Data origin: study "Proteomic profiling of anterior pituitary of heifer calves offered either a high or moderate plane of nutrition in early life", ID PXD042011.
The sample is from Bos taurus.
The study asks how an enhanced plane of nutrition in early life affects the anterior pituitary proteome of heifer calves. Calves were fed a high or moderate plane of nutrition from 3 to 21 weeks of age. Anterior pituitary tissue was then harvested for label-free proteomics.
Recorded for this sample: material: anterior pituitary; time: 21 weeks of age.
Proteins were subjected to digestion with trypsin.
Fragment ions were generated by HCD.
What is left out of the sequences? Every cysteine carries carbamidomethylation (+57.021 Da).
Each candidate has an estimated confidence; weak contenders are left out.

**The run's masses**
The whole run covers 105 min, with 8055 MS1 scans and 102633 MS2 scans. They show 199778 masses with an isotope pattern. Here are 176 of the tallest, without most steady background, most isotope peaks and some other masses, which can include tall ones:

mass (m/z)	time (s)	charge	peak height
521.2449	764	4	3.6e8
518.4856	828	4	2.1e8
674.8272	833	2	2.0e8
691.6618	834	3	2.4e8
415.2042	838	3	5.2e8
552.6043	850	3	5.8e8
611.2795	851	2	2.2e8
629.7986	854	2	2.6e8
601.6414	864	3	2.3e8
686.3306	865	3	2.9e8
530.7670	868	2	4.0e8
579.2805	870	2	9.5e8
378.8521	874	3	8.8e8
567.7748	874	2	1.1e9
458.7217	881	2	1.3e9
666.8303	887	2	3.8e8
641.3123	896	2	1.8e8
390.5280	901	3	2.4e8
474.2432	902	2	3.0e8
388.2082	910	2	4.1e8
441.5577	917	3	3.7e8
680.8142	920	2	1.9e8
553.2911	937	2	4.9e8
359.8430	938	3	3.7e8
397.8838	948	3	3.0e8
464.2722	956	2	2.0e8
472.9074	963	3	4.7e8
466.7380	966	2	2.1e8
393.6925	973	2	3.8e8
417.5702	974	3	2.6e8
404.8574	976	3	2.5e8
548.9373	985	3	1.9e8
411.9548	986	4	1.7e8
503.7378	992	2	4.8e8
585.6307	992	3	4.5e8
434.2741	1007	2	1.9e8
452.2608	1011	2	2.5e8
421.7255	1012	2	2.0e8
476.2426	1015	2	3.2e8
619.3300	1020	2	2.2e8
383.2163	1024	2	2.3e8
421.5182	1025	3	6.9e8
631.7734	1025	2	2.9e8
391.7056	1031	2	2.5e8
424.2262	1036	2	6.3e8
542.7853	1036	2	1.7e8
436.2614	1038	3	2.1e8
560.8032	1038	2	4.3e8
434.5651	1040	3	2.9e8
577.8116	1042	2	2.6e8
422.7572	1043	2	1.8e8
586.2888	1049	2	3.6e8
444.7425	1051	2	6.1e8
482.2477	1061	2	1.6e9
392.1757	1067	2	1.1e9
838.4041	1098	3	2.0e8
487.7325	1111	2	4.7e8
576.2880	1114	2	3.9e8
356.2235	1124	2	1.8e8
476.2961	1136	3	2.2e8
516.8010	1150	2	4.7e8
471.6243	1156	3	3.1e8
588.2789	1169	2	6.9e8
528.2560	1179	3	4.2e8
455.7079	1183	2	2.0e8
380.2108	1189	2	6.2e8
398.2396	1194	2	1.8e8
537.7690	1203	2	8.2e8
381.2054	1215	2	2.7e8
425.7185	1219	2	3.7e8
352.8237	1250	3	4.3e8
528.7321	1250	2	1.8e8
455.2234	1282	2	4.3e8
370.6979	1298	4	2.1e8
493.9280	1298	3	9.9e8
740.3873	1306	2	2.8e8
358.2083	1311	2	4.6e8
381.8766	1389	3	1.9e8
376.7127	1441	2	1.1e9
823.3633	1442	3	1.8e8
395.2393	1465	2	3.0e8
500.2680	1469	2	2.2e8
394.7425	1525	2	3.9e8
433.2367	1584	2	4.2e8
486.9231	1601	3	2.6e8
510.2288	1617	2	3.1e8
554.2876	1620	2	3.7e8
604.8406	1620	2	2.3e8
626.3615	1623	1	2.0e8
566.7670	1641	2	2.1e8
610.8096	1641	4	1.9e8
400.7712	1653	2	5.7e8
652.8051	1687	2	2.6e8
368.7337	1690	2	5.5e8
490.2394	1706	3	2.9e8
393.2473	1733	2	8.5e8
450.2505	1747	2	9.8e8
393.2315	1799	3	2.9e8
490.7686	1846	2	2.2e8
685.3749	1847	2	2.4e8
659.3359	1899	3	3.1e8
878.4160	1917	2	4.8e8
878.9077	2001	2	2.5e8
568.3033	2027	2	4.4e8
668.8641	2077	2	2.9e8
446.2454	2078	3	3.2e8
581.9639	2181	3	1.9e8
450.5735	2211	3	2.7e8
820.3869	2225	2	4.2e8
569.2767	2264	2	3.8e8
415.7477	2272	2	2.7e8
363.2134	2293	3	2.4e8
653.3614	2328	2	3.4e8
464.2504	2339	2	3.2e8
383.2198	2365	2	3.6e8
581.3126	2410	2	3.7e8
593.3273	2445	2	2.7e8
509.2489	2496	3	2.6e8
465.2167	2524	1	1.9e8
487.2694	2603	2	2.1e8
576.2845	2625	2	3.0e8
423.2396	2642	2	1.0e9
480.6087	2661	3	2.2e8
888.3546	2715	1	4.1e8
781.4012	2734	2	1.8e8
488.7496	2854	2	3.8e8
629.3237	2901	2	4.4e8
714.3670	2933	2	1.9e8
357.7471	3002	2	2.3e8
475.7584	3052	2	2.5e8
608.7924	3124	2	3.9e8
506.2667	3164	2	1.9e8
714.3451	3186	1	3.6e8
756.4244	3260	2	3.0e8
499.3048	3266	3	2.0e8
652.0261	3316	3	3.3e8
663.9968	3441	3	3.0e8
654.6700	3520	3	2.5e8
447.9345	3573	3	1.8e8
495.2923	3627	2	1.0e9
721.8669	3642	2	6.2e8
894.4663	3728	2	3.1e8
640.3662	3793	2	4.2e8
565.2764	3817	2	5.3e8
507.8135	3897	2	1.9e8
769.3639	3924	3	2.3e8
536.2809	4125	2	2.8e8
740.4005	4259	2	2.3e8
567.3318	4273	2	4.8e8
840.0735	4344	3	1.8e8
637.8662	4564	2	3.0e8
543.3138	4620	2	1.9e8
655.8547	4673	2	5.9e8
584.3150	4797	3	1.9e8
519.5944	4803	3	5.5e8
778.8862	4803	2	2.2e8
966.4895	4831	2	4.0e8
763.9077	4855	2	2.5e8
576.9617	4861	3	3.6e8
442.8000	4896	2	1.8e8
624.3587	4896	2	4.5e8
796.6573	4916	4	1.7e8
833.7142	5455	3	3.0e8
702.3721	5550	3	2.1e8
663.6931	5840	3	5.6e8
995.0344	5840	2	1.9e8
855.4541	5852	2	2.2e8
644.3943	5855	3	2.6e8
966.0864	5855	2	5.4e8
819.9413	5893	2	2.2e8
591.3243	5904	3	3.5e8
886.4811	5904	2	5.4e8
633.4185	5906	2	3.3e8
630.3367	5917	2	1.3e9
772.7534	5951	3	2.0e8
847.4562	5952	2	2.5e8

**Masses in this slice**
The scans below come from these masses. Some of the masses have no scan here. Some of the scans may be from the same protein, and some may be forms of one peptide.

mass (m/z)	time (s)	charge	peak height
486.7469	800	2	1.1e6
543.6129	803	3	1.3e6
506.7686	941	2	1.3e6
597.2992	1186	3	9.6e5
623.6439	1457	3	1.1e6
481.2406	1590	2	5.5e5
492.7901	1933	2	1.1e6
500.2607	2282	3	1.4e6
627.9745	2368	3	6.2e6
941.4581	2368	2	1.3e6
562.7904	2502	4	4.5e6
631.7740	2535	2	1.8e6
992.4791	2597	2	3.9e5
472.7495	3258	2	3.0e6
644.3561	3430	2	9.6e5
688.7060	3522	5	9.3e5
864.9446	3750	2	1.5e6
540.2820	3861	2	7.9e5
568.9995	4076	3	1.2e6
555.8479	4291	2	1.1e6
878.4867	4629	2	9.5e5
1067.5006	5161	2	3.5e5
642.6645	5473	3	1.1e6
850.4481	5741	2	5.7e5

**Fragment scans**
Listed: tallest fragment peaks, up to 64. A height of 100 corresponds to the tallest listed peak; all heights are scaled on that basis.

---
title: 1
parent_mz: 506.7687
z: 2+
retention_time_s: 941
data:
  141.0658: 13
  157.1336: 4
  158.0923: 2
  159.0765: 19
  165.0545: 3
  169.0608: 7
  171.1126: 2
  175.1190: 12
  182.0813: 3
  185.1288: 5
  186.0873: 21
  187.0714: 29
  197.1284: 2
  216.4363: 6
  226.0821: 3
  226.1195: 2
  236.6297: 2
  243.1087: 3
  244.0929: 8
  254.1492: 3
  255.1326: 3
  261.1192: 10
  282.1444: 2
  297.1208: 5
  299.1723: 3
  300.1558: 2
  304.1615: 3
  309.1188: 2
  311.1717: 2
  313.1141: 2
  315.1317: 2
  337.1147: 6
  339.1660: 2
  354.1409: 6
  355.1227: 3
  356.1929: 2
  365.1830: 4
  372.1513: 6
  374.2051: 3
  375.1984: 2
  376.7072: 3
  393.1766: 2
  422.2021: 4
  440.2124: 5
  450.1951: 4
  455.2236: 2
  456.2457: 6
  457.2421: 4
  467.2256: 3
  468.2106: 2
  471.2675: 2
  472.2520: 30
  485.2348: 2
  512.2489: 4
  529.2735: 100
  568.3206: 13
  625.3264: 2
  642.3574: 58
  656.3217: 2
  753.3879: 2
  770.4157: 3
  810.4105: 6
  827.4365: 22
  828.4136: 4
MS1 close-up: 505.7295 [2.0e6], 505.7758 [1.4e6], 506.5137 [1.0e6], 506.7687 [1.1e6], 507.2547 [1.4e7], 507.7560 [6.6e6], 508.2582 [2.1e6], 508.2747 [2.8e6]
Annotated peaks: [(456.2457, "y4"), (656.3217, "y6"), (828.4136, "y8"), (185.1288, "b2"), (810.4105, "y8-H2O"), (157.1336, "a2")]
Interpretation: IAATAEPPDK
ID confidence: 0.60
Competing matches: EGGSLPPQAR as its M+1 isotope (confidence 0.05); anything else (confidence 0.35)
Protein: Dystonin (DST, A0AAA9SCC2), if the peptide is right

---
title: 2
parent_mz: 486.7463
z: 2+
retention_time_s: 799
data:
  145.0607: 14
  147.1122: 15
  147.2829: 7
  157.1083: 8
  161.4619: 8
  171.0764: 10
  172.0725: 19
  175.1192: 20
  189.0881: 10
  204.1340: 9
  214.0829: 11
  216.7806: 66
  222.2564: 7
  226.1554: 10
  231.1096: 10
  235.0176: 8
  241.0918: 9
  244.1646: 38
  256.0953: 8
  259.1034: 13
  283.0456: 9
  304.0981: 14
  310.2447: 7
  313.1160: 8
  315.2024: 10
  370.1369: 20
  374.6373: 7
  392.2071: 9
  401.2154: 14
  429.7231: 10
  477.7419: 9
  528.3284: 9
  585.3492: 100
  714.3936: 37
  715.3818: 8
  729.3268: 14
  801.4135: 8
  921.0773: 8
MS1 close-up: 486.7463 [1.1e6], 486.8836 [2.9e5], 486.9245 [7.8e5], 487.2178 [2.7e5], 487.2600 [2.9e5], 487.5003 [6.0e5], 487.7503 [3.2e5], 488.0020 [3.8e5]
Annotated peaks: [(147.1122, "y1"), (244.1646, "y2"), (315.2024, "y3"), (528.3284, "y5"), (585.3492, "y6"), (714.3936, "y7"), (801.4135, "y8"), (401.2154, "y8++"), (429.7231, "y9++"), (172.0725, "b3"), (259.1034, "b4"), (729.3268, "b9"), (226.1554, "y2-H2O"), (392.2071, "y8-H2O++"), (241.0918, "b4-H2O"), (370.1369, "b5-H2O"), (231.1096, "a4"), (477.7419, "p-H2O++"), (145.0607, "int GS")]
Interpretation: GGGSEGGRAPK
ID confidence: 0.99
Competing matches: -
Protein: Heterogeneous nuclear ribonucleoprotein L (HNRNPL, E1BIB4)

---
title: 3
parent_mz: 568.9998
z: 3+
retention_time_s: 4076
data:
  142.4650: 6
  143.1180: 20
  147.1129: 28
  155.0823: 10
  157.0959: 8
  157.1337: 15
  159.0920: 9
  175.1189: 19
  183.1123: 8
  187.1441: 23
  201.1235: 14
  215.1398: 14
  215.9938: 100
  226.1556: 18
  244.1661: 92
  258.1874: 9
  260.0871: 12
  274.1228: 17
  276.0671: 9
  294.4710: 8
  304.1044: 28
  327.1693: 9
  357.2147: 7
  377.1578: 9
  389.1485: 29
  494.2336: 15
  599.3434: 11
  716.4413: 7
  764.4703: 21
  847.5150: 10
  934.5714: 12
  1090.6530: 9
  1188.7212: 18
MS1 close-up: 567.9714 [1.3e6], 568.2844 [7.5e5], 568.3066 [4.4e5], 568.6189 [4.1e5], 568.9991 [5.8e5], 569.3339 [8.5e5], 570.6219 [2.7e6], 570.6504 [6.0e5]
Annotated peaks: [(147.1129, "y1"), (244.1661, "y2"), (934.5714, "y8"), (716.4413, "y13++"), (274.1228, "b2"), (389.1485, "b3"), (226.1556, "y2-H2O")]
Interpretation: LCDLLGVPRPQLVPK
ID confidence: 0.90
Competing matches: -
Protein: Tubulin-specific chaperone D (TBCD, Q28205)

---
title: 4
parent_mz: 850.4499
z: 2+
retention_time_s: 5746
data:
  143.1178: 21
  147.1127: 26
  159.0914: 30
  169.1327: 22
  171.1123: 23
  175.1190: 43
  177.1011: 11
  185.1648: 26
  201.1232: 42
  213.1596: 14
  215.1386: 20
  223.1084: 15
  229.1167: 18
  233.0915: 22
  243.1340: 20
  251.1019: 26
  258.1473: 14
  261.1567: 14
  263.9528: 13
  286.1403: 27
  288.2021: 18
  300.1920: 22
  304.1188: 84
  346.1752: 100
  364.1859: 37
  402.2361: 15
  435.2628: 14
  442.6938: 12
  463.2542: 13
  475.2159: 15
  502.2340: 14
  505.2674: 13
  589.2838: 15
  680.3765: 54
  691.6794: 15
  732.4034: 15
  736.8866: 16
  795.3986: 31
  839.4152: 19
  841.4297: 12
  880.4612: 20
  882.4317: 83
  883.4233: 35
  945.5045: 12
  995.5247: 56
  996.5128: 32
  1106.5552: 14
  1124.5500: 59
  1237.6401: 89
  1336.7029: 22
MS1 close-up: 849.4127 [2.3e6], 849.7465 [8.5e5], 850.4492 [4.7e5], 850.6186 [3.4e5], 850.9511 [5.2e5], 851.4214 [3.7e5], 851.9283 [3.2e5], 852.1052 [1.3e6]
Annotated peaks: [(175.1190, "y1"), (288.2021, "y2"), (680.3765, "y6"), (795.3986, "y7"), (882.4317, "y8"), (995.5247, "y9"), (1124.5500, "y10"), (1237.6401, "y11"), (1336.7029, "y12"), (251.1019, "b2"), (364.1859, "b3"), (463.2542, "b4"), (1106.5552, "y10-H2O"), (233.0915, "b2-H2O"), (346.1752, "b3-H2O"), (223.1084, "a2"), (435.2628, "a4"), (841.4297, "p-H2O++"), (185.1648, "int LV-CO"), (201.1232, "int SL"), (213.1596, "int LV"), (215.1386, "int LE-CO"), (243.1340, "int LE"), (261.1567, "int FL"), (300.1920, "int SLV")]
Interpretation: YSLVLELSDSGTFLR
ID confidence: 0.99
Competing matches: -
Protein: Adipocyte plasma membrane-associated protein (APMAP, Q3T0E5)

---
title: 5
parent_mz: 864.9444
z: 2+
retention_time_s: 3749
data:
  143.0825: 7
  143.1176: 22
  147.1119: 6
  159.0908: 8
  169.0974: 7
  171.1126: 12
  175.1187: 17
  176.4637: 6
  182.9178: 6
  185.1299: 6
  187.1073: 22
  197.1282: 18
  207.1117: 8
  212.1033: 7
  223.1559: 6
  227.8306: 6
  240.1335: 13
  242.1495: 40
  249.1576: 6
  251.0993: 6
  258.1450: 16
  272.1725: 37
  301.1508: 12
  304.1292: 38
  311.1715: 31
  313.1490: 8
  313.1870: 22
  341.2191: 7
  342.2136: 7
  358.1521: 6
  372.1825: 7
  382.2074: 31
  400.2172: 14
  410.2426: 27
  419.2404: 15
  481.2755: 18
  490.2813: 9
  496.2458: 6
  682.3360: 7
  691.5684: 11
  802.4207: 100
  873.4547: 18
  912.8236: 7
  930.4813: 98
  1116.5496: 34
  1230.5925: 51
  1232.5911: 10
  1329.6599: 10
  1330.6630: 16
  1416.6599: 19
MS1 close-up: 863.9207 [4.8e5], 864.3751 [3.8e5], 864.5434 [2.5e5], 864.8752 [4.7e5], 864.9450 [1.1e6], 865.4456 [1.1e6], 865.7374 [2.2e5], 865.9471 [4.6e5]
Annotated peaks: [(175.1187, "y1"), (272.1725, "y2"), (419.2404, "y3"), (490.2813, "y4"), (802.4207, "y7"), (873.4547, "y8"), (930.4813, "y9"), (1116.5496, "y10"), (1230.5925, "y11"), (1329.6599, "y12"), (143.0825, "b2"), (242.1495, "b3"), (313.1870, "b4"), (400.2172, "b5"), (382.2074, "b5-H2O"), (481.2755, "b6-H2O"), (143.1176, "int AV-CO"), (169.0974, "int AP"), (171.1126, "int AV"), (187.1073, "int SV"), (240.1335, "int VAS-H2O"), (258.1450, "int VAS"), (301.1508, "int SVN"), (313.1490, "int PSQ"), (358.1521, "int NWG"), (159.0908, "imm. W"), (1330.6630, "y12 isotope")]
Interpretation: AAVASVNWGAPSQAFPR
ID confidence: 0.99
Competing matches: -
Protein: Tubulin-specific chaperone D (TBCD, Q28205)

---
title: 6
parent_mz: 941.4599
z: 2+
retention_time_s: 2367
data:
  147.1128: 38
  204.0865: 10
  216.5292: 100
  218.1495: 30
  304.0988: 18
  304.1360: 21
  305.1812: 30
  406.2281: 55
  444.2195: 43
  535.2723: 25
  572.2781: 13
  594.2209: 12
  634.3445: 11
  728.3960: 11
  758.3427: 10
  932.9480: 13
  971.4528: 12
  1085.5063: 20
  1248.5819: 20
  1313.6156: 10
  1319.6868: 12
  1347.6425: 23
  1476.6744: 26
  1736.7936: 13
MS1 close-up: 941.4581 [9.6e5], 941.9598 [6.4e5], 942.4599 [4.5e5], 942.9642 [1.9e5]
Annotated peaks: [(147.1128, "y1"), (218.1495, "y2"), (305.1812, "y3"), (406.2281, "y4"), (535.2723, "y5"), (634.3445, "y6"), (444.2195, "b4"), (572.2781, "b5"), (1085.5063, "b9"), (1248.5819, "b10"), (1347.6425, "b11"), (1476.6744, "b12"), (932.9480, "p-NH3++")]
Interpretation: TRADQWNVNYVETSAK
ID confidence: 0.99
Competing matches: -
Protein: a variant or close relative of small monomeric GTPase (RALB, F6PWS3)

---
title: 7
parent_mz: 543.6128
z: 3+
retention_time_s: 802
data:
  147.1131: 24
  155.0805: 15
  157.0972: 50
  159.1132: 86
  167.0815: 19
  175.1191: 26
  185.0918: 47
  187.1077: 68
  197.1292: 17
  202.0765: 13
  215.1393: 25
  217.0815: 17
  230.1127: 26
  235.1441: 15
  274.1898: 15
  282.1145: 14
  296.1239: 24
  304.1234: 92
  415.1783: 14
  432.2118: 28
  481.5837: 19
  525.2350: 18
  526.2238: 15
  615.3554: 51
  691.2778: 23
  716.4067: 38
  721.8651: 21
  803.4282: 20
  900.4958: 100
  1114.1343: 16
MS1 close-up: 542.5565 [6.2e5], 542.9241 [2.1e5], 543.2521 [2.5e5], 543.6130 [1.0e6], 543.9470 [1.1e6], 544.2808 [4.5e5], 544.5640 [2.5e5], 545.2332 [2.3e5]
Annotated peaks: [(147.1131, "y1"), (615.3554, "y6"), (716.4067, "y7"), (803.4282, "y8"), (900.4958, "y9"), (721.8651, "y14++"), (187.1077, "b2"), (159.1132, "a2"), (157.0972, "int SP-CO"), (167.0815, "int SP-H2O"), (185.0918, "int SP"), (217.0815, "int SE"), (230.1127, "int TQ")]
Interpretation: VSPSETQPSTGSRPAK
ID confidence: 0.90
Competing matches: -
Protein: Rab11 family-interacting protein 1 (RAB11FIP1, E1BKQ2)

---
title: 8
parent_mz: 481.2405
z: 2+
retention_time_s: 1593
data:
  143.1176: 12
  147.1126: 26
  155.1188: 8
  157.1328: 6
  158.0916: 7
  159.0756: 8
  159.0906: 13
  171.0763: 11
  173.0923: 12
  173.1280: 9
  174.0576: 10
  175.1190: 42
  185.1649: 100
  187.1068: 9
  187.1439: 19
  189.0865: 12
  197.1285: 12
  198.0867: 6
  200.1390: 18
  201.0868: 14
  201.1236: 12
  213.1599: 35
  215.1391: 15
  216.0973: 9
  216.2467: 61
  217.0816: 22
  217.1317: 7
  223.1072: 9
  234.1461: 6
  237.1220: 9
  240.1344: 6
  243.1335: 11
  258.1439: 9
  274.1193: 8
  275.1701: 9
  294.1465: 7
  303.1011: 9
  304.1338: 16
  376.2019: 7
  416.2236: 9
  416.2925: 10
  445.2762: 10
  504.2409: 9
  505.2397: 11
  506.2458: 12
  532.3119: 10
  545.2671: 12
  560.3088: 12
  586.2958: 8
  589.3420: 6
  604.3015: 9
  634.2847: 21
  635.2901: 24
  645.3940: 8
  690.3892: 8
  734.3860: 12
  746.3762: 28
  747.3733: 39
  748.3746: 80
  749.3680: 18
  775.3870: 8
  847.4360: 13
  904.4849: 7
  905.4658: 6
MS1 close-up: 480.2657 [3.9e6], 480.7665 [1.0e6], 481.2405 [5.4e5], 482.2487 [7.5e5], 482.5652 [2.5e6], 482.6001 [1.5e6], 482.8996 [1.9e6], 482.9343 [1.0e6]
Annotated peaks: [(147.1126, "y1"), (275.1701, "y2"), (445.2762, "y4"), (560.3088, "y5"), (746.3762, "y6"), (216.0973, "b2"), (258.1439, "y2-NH3"), (198.0867, "b2-H2O"), (159.0906, "imm. W")]
Interpretation: TNWDGLQK
ID confidence: 0.90
Competing matches: -
Protein: Dystonin (DST, A0AAA9SCC2)

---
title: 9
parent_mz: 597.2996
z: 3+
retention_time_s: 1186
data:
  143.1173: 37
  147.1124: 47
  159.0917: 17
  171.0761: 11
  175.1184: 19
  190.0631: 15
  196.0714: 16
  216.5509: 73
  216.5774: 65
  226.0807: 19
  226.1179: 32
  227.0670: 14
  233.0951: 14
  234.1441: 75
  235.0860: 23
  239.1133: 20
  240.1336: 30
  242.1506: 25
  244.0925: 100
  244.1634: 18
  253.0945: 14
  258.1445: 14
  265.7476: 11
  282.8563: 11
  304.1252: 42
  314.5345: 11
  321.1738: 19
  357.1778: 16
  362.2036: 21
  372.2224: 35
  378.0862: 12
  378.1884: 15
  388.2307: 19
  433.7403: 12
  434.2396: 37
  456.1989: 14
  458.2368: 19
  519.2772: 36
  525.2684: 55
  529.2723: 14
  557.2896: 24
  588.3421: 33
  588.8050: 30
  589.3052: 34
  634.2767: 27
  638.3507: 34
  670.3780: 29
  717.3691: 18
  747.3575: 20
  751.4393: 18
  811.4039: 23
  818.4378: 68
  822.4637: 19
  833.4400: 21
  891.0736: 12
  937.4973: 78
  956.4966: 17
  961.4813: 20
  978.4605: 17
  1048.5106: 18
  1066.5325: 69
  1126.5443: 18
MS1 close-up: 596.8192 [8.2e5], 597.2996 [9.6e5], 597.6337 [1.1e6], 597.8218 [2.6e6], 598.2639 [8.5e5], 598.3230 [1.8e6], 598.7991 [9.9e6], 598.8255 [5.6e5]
Annotated peaks: [(147.1124, "y1"), (234.1441, "y2"), (321.1738, "y3"), (458.2368, "y4"), (529.2723, "y5"), (811.4039, "y8"), (1126.5443, "y11"), (244.0925, "b2"), (357.1778, "b3"), (226.0807, "b2-H2O"), (227.0670, "b2-NH3"), (961.4813, "b9-H2O")]
Interpretation: DQLAVHDSLGPQAHSSK
ID confidence: 0.99
Competing matches: -
Protein: Dystonin (DST, A0AAA9SCC2)
Apparently also in the isolation window: KEDALLYQSK, 2+, precursor 597.82. Ions: b2 258.1445, y3 362.2036, y4 525.2684, b5 557.2896, y5 638.3507, b6 670.3780, b7 833.4400, y8 937.4973, y9 1066.5325

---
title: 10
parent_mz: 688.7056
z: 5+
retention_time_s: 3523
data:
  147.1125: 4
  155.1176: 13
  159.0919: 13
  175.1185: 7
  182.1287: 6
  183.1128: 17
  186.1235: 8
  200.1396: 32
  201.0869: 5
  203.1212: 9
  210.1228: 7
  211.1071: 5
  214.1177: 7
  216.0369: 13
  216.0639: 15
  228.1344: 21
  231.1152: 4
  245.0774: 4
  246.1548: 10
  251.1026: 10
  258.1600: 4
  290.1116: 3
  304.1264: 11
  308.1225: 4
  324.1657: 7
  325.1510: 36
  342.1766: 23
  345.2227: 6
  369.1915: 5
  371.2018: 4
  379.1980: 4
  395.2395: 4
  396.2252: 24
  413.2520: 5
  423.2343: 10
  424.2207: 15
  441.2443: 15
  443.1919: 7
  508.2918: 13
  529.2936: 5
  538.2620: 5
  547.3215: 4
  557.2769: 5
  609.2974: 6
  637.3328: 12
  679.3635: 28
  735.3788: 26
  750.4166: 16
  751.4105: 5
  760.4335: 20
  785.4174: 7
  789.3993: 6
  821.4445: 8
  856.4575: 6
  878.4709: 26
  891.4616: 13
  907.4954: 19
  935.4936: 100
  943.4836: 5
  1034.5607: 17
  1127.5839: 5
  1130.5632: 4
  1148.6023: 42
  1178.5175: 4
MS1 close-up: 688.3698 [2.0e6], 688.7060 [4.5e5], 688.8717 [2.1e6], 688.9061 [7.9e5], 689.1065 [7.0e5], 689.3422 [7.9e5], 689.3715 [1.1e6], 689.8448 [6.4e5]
Annotated peaks: [(147.1125, "y1"), (371.2018, "y3"), (785.4174, "y7"), (856.4575, "y8"), (943.4836, "y9"), (231.1152, "b2"), (203.1212, "a2"), (159.0919, "imm. W")]
Interpretation: VMLRPGDFESRWEDDDEDESSSASDVLSHK as its M+1 isotope
ID confidence: 0.60
Competing matches: anything else (confidence 0.40)
Protein: Rab11 family-interacting protein 1 (RAB11FIP1, E1BKQ2), if the peptide is right

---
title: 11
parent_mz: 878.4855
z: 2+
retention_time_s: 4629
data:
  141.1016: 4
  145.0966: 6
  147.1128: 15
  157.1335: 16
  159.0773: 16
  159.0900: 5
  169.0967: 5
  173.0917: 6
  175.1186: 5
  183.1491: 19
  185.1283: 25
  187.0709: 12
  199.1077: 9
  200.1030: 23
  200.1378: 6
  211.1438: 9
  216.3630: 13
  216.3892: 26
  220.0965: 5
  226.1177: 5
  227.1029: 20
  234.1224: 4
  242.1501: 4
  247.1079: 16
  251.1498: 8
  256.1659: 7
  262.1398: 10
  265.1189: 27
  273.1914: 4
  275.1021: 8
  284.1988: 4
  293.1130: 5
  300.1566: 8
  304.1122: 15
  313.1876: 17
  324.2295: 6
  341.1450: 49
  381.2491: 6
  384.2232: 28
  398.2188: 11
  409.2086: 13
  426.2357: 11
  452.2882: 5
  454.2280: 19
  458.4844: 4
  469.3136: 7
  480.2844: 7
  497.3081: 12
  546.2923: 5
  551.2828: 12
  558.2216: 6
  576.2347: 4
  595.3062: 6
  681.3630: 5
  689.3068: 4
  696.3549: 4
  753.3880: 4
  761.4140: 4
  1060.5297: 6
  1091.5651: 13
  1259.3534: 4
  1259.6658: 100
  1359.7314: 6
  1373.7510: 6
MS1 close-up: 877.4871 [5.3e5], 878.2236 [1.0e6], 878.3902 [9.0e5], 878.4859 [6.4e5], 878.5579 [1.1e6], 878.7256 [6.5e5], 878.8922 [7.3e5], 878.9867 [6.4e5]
Annotated peaks: [(175.1186, "y1"), (681.3630, "y5"), (1091.5651, "y9"), (546.2923, "y9++"), (1259.6658, "y11"), (185.1283, "b2"), (256.1659, "b3"), (384.2232, "b4"), (497.3081, "b5"), (480.2844, "b5-NH3"), (157.1335, "a2"), (469.3136, "a5"), (313.1876, "int IAQ")]
Interpretation: AIAQLPAPALEYETLR
ID confidence: 0.90
Competing matches: -
Protein: Dystonin (DST, A0AAA9SCC2)

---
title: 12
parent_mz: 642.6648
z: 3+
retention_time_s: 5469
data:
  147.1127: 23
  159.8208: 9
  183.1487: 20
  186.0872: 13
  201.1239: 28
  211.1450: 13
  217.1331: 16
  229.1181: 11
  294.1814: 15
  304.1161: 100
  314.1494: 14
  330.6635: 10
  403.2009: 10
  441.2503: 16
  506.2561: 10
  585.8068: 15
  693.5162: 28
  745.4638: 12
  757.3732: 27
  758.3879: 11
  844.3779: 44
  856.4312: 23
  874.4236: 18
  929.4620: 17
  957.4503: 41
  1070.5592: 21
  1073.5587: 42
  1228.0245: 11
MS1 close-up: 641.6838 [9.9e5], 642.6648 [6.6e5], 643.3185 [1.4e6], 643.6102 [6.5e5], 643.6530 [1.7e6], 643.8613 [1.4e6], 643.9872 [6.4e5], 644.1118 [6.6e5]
Annotated peaks: [(147.1127, "y1"), (294.1814, "y2"), (441.2503, "y3"), (757.3732, "y6"), (856.4312, "y7"), (844.3779, "b8"), (957.4503, "b9"), (1070.5592, "b10"), (929.4620, "a9")]
Interpretation: DVERTDGALLVNAMFFK
ID confidence: 0.90
Competing matches: -
Protein: Serpin H1 (SERPINH1, Q2KJH6)

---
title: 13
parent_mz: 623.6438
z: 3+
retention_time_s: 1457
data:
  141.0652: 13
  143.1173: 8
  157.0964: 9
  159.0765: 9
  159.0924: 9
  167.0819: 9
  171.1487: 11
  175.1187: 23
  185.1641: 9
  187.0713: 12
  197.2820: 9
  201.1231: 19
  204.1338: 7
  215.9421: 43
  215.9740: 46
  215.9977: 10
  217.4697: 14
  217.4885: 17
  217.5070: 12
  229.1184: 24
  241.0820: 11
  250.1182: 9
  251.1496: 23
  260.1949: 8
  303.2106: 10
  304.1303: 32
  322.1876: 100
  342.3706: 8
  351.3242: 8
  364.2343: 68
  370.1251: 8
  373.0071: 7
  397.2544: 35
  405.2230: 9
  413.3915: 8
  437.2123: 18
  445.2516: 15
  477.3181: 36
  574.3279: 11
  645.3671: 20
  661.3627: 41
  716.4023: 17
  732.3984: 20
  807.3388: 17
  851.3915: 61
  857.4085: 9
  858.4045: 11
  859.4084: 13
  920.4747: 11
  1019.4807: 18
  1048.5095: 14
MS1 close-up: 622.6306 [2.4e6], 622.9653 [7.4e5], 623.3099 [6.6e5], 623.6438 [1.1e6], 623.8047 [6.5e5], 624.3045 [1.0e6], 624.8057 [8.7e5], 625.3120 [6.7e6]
Annotated peaks: [(175.1187, "y1"), (574.3279, "y5"), (661.3627, "y6"), (732.3984, "y7"), (920.4747, "y9"), (405.2230, "b3"), (851.3915, "b7")]
Interpretation: RFTETTDPSTASSLQAR as its M+1 isotope
ID confidence: 0.90
Competing matches: -
Protein: Dystonin (DST, A0AAA9SCC2)

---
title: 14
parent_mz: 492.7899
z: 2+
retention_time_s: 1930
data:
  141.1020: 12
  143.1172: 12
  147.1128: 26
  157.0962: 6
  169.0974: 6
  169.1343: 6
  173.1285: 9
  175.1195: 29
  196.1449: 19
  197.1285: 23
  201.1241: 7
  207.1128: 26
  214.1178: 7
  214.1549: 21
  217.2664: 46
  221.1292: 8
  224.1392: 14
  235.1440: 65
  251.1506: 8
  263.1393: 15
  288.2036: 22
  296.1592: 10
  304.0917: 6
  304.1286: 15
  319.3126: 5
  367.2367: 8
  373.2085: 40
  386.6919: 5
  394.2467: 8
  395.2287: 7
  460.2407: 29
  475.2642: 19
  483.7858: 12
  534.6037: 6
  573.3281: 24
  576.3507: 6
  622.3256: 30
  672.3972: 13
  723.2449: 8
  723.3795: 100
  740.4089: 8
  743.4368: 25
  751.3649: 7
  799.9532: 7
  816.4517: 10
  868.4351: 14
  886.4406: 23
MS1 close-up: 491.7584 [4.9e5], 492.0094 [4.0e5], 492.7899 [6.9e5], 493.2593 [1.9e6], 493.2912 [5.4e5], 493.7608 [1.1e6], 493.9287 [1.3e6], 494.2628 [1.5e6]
Annotated peaks: [(147.1128, "y1"), (373.2085, "y3"), (460.2407, "y4"), (573.3281, "y5"), (672.3972, "y6"), (743.4368, "y7"), (224.1392, "b2-H2O"), (296.1592, "b3-NH3"), (394.2467, "b4-H2O"), (395.2287, "b4-NH3"), (214.1549, "a2"), (483.7858, "p-H2O++")]
Interpretation: QLAVISPEK
ID confidence: 0.99
Competing matches: -
Protein: Zinc finger RNA-binding protein (ZFR, A0AAA9RZ48)

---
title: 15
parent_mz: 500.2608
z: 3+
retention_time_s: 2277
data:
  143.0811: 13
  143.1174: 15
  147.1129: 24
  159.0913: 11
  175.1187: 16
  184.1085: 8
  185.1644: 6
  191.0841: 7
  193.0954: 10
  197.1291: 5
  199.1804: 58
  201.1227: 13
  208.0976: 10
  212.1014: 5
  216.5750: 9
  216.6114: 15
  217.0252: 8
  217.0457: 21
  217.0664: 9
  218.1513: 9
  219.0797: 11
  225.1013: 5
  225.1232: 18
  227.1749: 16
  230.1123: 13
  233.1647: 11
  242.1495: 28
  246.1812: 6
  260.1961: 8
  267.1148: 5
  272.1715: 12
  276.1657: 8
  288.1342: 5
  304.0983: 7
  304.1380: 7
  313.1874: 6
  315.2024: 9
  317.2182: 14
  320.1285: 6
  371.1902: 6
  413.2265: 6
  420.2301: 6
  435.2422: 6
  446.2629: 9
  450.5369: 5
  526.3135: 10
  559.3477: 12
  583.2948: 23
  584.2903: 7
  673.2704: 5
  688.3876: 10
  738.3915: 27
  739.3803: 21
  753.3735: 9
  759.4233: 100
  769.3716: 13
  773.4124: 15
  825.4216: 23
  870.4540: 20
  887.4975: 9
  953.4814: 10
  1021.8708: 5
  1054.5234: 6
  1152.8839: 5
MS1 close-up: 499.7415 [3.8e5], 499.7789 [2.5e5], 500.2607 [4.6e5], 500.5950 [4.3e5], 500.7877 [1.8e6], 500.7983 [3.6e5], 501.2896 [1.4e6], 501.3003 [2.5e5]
Annotated peaks: [(175.1187, "y1"), (276.1657, "y2"), (413.2265, "y3"), (526.3135, "y4"), (738.3915, "y6"), (825.4216, "y7"), (953.4814, "y8"), (1054.5234, "y9"), (227.1749, "b2"), (584.2903, "y10-H2O++"), (199.1804, "a2"), (320.1285, "int SMT")]
Interpretation: LLSMTQSPDLHTR
ID confidence: 0.99
Competing matches: -
Protein: Tubulin-specific chaperone D (TBCD, Q28205)
Apparently also in the isolation window: LQAEIEGLK, 2+, precursor 500.79. Ions: y1 147.1129, b2 242.1495, y2 260.1961, b3 313.1874, y3 317.2182, y4 446.2629, y5 559.3477, y6 688.3876, y7 759.4233

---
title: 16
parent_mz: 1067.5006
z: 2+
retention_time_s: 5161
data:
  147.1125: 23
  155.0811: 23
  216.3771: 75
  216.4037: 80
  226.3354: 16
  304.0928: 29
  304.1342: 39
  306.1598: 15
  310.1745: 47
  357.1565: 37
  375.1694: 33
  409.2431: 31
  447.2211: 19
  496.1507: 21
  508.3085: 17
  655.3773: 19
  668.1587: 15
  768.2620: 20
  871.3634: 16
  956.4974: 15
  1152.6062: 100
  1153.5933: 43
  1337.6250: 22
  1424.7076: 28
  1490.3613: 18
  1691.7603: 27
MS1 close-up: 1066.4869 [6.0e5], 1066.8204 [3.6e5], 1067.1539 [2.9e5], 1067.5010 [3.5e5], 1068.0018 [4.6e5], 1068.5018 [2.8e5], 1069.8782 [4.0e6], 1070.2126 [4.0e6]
Annotated peaks: [(147.1125, "y1"), (310.1745, "y2"), (409.2431, "y3"), (508.3085, "y4"), (655.3773, "y5"), (956.4974, "y7"), (1152.6062, "y9"), (1424.7076, "y12"), (375.1694, "b3"), (357.1565, "b3-H2O"), (496.1507, "int CYGD")]
Interpretation: LTCYGDSGQPVDWFVVYK
ID confidence: 0.99
Competing matches: -
Protein: Deoxyribonuclease-2-alpha (DNASE2, P56541)

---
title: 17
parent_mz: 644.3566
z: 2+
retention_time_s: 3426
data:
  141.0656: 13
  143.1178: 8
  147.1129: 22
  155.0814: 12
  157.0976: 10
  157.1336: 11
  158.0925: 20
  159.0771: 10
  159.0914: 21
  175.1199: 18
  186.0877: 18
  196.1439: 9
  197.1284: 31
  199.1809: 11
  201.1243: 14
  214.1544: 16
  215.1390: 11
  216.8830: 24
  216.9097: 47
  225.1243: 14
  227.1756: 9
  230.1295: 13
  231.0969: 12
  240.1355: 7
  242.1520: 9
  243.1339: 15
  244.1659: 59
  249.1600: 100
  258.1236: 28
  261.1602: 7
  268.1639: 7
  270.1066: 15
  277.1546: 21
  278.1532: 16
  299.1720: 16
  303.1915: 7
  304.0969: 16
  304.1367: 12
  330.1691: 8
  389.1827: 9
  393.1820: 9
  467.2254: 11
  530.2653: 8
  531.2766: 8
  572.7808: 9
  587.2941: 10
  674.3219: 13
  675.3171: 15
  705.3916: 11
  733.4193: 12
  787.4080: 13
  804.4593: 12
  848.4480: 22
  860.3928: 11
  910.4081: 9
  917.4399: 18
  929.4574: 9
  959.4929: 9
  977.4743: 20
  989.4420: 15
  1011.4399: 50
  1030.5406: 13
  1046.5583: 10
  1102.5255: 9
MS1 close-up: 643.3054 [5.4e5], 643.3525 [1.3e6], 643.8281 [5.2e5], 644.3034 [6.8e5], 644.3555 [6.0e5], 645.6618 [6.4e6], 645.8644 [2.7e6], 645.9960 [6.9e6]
Annotated peaks: [(147.1129, "y1"), (244.1659, "y2"), (705.3916, "y6"), (804.4593, "y7"), (1046.5583, "y9"), (242.1520, "b2"), (225.1243, "b2-NH3"), (467.2254, "b4-NH3"), (214.1544, "a2")]
Interpretation: QLNQVNFSLPK
ID confidence: 0.99
Competing matches: -
Protein: Rab11 family-interacting protein 1 (RAB11FIP1, E1BKQ2)
Apparently also in the isolation window: NALESYAFNMK, 2+, precursor 644.31. Ions: b2 186.0877, y2 278.1532, b3 299.1720, y7 860.3928, y8 989.4420, y9 1102.5255

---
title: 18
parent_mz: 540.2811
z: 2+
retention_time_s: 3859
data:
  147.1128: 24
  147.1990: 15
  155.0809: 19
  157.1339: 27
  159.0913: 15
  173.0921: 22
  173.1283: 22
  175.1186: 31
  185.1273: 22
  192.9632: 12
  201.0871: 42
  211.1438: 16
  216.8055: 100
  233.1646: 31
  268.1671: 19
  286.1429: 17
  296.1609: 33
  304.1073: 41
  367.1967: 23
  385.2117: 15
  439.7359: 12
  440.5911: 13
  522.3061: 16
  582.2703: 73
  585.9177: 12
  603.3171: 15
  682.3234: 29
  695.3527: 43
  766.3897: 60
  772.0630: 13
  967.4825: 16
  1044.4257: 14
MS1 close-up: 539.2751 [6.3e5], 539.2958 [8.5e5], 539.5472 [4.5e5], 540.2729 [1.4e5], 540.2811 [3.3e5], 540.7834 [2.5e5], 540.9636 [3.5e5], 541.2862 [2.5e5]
Annotated peaks: [(175.1186, "y1"), (582.2703, "y4"), (695.3527, "y5"), (766.3897, "y6"), (201.0871, "b2"), (385.2117, "b4"), (296.1609, "b3-H2O"), (367.1967, "b4-H2O"), (173.0921, "a2")]
Interpretation: EAIAIFMER
ID confidence: 0.99
Competing matches: -
Protein: GB1/RHD3-type G domain-containing protein (LOC107131333, E1B824)

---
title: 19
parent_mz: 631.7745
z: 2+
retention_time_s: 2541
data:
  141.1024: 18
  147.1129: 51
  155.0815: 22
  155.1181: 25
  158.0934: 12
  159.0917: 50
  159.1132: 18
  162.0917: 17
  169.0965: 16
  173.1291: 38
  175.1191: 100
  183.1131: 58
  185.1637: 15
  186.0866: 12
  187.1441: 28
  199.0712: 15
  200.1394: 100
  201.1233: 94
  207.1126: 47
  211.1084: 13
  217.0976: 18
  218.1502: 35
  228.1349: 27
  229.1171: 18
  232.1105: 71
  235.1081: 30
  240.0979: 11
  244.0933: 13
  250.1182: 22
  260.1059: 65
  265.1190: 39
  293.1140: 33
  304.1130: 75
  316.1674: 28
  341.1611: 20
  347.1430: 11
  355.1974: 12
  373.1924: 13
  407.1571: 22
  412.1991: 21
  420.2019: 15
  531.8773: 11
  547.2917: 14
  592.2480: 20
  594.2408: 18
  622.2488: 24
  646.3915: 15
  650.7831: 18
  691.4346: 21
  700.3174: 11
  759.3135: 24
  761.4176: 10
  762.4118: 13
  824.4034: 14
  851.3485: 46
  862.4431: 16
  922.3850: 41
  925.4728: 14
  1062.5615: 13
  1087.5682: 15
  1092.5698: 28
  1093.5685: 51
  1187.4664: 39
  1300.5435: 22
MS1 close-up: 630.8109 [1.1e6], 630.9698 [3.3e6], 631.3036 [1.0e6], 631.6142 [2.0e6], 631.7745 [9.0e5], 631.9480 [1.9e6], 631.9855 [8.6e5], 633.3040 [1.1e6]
Annotated peaks: [(175.1191, "y1"), (420.2019, "y3"), (592.2480, "y5"), (851.3485, "y7"), (922.3850, "y8"), (155.0815, "b2"), (341.1611, "b3"), (412.1991, "b4"), (158.0934, "y1-NH3"), (159.0917, "imm. W")]
Interpretation: GPWACVGDMNR
ID confidence: 0.99
Competing matches: -
Protein: Deoxyribonuclease-2-alpha (DNASE2, P56541)

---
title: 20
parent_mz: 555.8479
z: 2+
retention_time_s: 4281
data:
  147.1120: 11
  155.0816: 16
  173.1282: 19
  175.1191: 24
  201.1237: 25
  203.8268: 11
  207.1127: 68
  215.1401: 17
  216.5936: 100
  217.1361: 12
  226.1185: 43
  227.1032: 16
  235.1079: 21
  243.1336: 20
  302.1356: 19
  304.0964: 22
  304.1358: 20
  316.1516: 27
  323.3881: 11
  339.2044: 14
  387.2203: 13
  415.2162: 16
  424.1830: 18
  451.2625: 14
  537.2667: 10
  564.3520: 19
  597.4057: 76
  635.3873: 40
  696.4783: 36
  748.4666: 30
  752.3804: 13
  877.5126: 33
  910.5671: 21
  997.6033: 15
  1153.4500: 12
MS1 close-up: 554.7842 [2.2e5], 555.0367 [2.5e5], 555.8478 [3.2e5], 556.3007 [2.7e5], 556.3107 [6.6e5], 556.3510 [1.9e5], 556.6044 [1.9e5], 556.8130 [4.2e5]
Annotated peaks: [(175.1191, "y1"), (597.4057, "y5"), (696.4783, "y6"), (910.5671, "y8"), (997.6033, "y9"), (201.1237, "b2"), (316.1516, "b3"), (415.2162, "b4"), (173.1282, "a2"), (302.1356, "int SDV")]
Interpretation: LSDVVPVILR
ID confidence: 0.99
Competing matches: -
Protein: Tubulin-specific chaperone D (TBCD, Q28205)

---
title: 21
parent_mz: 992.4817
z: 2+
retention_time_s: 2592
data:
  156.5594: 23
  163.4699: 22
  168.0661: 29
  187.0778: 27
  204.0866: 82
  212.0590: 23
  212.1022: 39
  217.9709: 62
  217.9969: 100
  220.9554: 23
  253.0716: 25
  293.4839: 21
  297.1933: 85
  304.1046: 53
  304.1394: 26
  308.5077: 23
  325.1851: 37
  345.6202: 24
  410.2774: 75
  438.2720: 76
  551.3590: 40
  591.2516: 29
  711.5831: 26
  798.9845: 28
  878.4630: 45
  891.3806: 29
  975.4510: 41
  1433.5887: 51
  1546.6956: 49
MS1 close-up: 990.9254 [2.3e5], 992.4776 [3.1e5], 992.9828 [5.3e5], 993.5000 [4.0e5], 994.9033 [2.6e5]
Annotated peaks: [(591.2516, "y5"), (1433.5887, "y13"), (1546.6956, "y14"), (212.1022, "b3"), (325.1851, "b4"), (438.2720, "b5"), (551.3590, "b6"), (297.1933, "a4"), (410.2774, "a5")]
Interpretation: GPGLIISTQEQGPDEGEEK
ID confidence: 0.90
Competing matches: -
Protein: Amyloid beta protein binding family B member 1 (APBB1, A0A3Q1MU04)

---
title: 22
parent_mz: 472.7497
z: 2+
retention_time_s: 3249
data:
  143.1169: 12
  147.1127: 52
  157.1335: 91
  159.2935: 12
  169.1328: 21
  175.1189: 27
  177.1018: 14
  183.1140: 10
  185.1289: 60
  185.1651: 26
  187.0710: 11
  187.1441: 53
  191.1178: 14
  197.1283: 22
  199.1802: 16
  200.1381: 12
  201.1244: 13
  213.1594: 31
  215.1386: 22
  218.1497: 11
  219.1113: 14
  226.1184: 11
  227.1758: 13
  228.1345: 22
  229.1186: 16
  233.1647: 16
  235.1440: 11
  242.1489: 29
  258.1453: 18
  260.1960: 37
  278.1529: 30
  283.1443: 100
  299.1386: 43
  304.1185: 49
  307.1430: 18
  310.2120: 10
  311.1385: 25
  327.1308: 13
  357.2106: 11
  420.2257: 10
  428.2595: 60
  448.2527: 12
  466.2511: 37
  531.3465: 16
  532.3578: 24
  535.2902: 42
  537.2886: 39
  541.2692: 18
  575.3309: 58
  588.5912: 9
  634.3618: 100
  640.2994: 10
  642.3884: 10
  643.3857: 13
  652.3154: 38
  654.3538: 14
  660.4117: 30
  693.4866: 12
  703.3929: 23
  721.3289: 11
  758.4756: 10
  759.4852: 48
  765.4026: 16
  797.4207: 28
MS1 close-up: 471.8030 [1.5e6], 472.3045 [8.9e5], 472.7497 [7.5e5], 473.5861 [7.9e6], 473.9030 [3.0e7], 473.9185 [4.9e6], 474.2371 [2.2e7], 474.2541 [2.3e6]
Annotated peaks: [(147.1127, "y1"), (278.1529, "y2"), (535.2902, "y5"), (634.3618, "y6"), (797.4207, "y7"), (311.1385, "b2"), (283.1443, "a2"), (258.1453, "int SGL"), (357.2106, "int VSGL")]
Interpretation: FYVSGLMK
ID confidence: 0.99
Competing matches: -
Protein: Adipocyte plasma membrane-associated protein (APMAP, Q3T0E5)

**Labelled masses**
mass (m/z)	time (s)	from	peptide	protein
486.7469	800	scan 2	GGGSEGGRAPK	HNRNPL
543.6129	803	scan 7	VSPSETQPSTGSRPAK	RAB11FIP1
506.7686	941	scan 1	IAATAEPPDK (uncertain)	DST, if the peptide is right
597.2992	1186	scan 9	DQLAVHDSLGPQAHSSK	DST
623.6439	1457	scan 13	RFTETTDPSTASSLQAR as its M+1 isotope	DST
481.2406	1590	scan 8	TNWDGLQK	DST
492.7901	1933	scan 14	QLAVISPEK	ZFR
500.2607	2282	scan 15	LLSMTQSPDLHTR	TBCD
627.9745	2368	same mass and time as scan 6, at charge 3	TRADQWNVNYVETSAK	a variant or close relative of RALB
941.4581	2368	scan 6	TRADQWNVNYVETSAK	a variant or close relative of RALB
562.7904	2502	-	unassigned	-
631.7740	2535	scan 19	GPWACVGDMNR	DNASE2
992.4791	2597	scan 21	GPGLIISTQEQGPDEGEEK	APBB1
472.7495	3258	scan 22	FYVSGLMK	APMAP
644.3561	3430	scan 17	QLNQVNFSLPK	RAB11FIP1
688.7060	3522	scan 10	VMLRPGDFESRWEDDDEDESSSASDVLSHK as its M+1 isotope (uncertain)	RAB11FIP1, if the peptide is right
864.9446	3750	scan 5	AAVASVNWGAPSQAFPR	TBCD
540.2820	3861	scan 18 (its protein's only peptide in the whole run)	EAIAIFMER	GB1/RHD3-type G domain-containing protein (E1B824) (rests on one peptide)
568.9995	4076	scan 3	LCDLLGVPRPQLVPK	TBCD
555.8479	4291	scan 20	LSDVVPVILR	TBCD
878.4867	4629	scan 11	AIAQLPAPALEYETLR	DST
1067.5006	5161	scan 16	LTCYGDSGQPVDWFVVYK	DNASE2
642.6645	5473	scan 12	DVERTDGALLVNAMFFK	SERPINH1
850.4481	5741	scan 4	YSLVLELSDSGTFLR	APMAP

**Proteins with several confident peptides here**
- Scans 3, 5, 15 and 20: 4 peptides of Tubulin-specific chaperone D (TBCD, Q28205). These scans cover residues 444-453, 613-625, 960-976 and 1181-1195 of its 1199 residues.
- Scans 4 and 22: 2 peptides of Adipocyte plasma membrane-associated protein (APMAP, Q3T0E5). These scans cover residues 283-290 and 360-374 of its 412 residues.
- Scans 7 and 17: 2 peptides of Rab11 family-interacting protein 1 (RAB11FIP1, E1BKQ2). These scans cover residues 286-296 and 1095-1110 of its 1220 residues. Scan 10 may belong here too.
- Scans 8, 9, 11 and 13: 4 peptides of Dystonin (DST, A0AAA9SCC2). These scans cover residues 4305-4321, 5016-5023, 5165-5181 and 6041-6056 of its 7665 residues. Scan 1 may belong here too.
- Scans 16 and 19: 2 peptides of Deoxyribonuclease-2-alpha (DNASE2, P56541). These scans cover residues 20-37 and 307-317 of its 365 residues.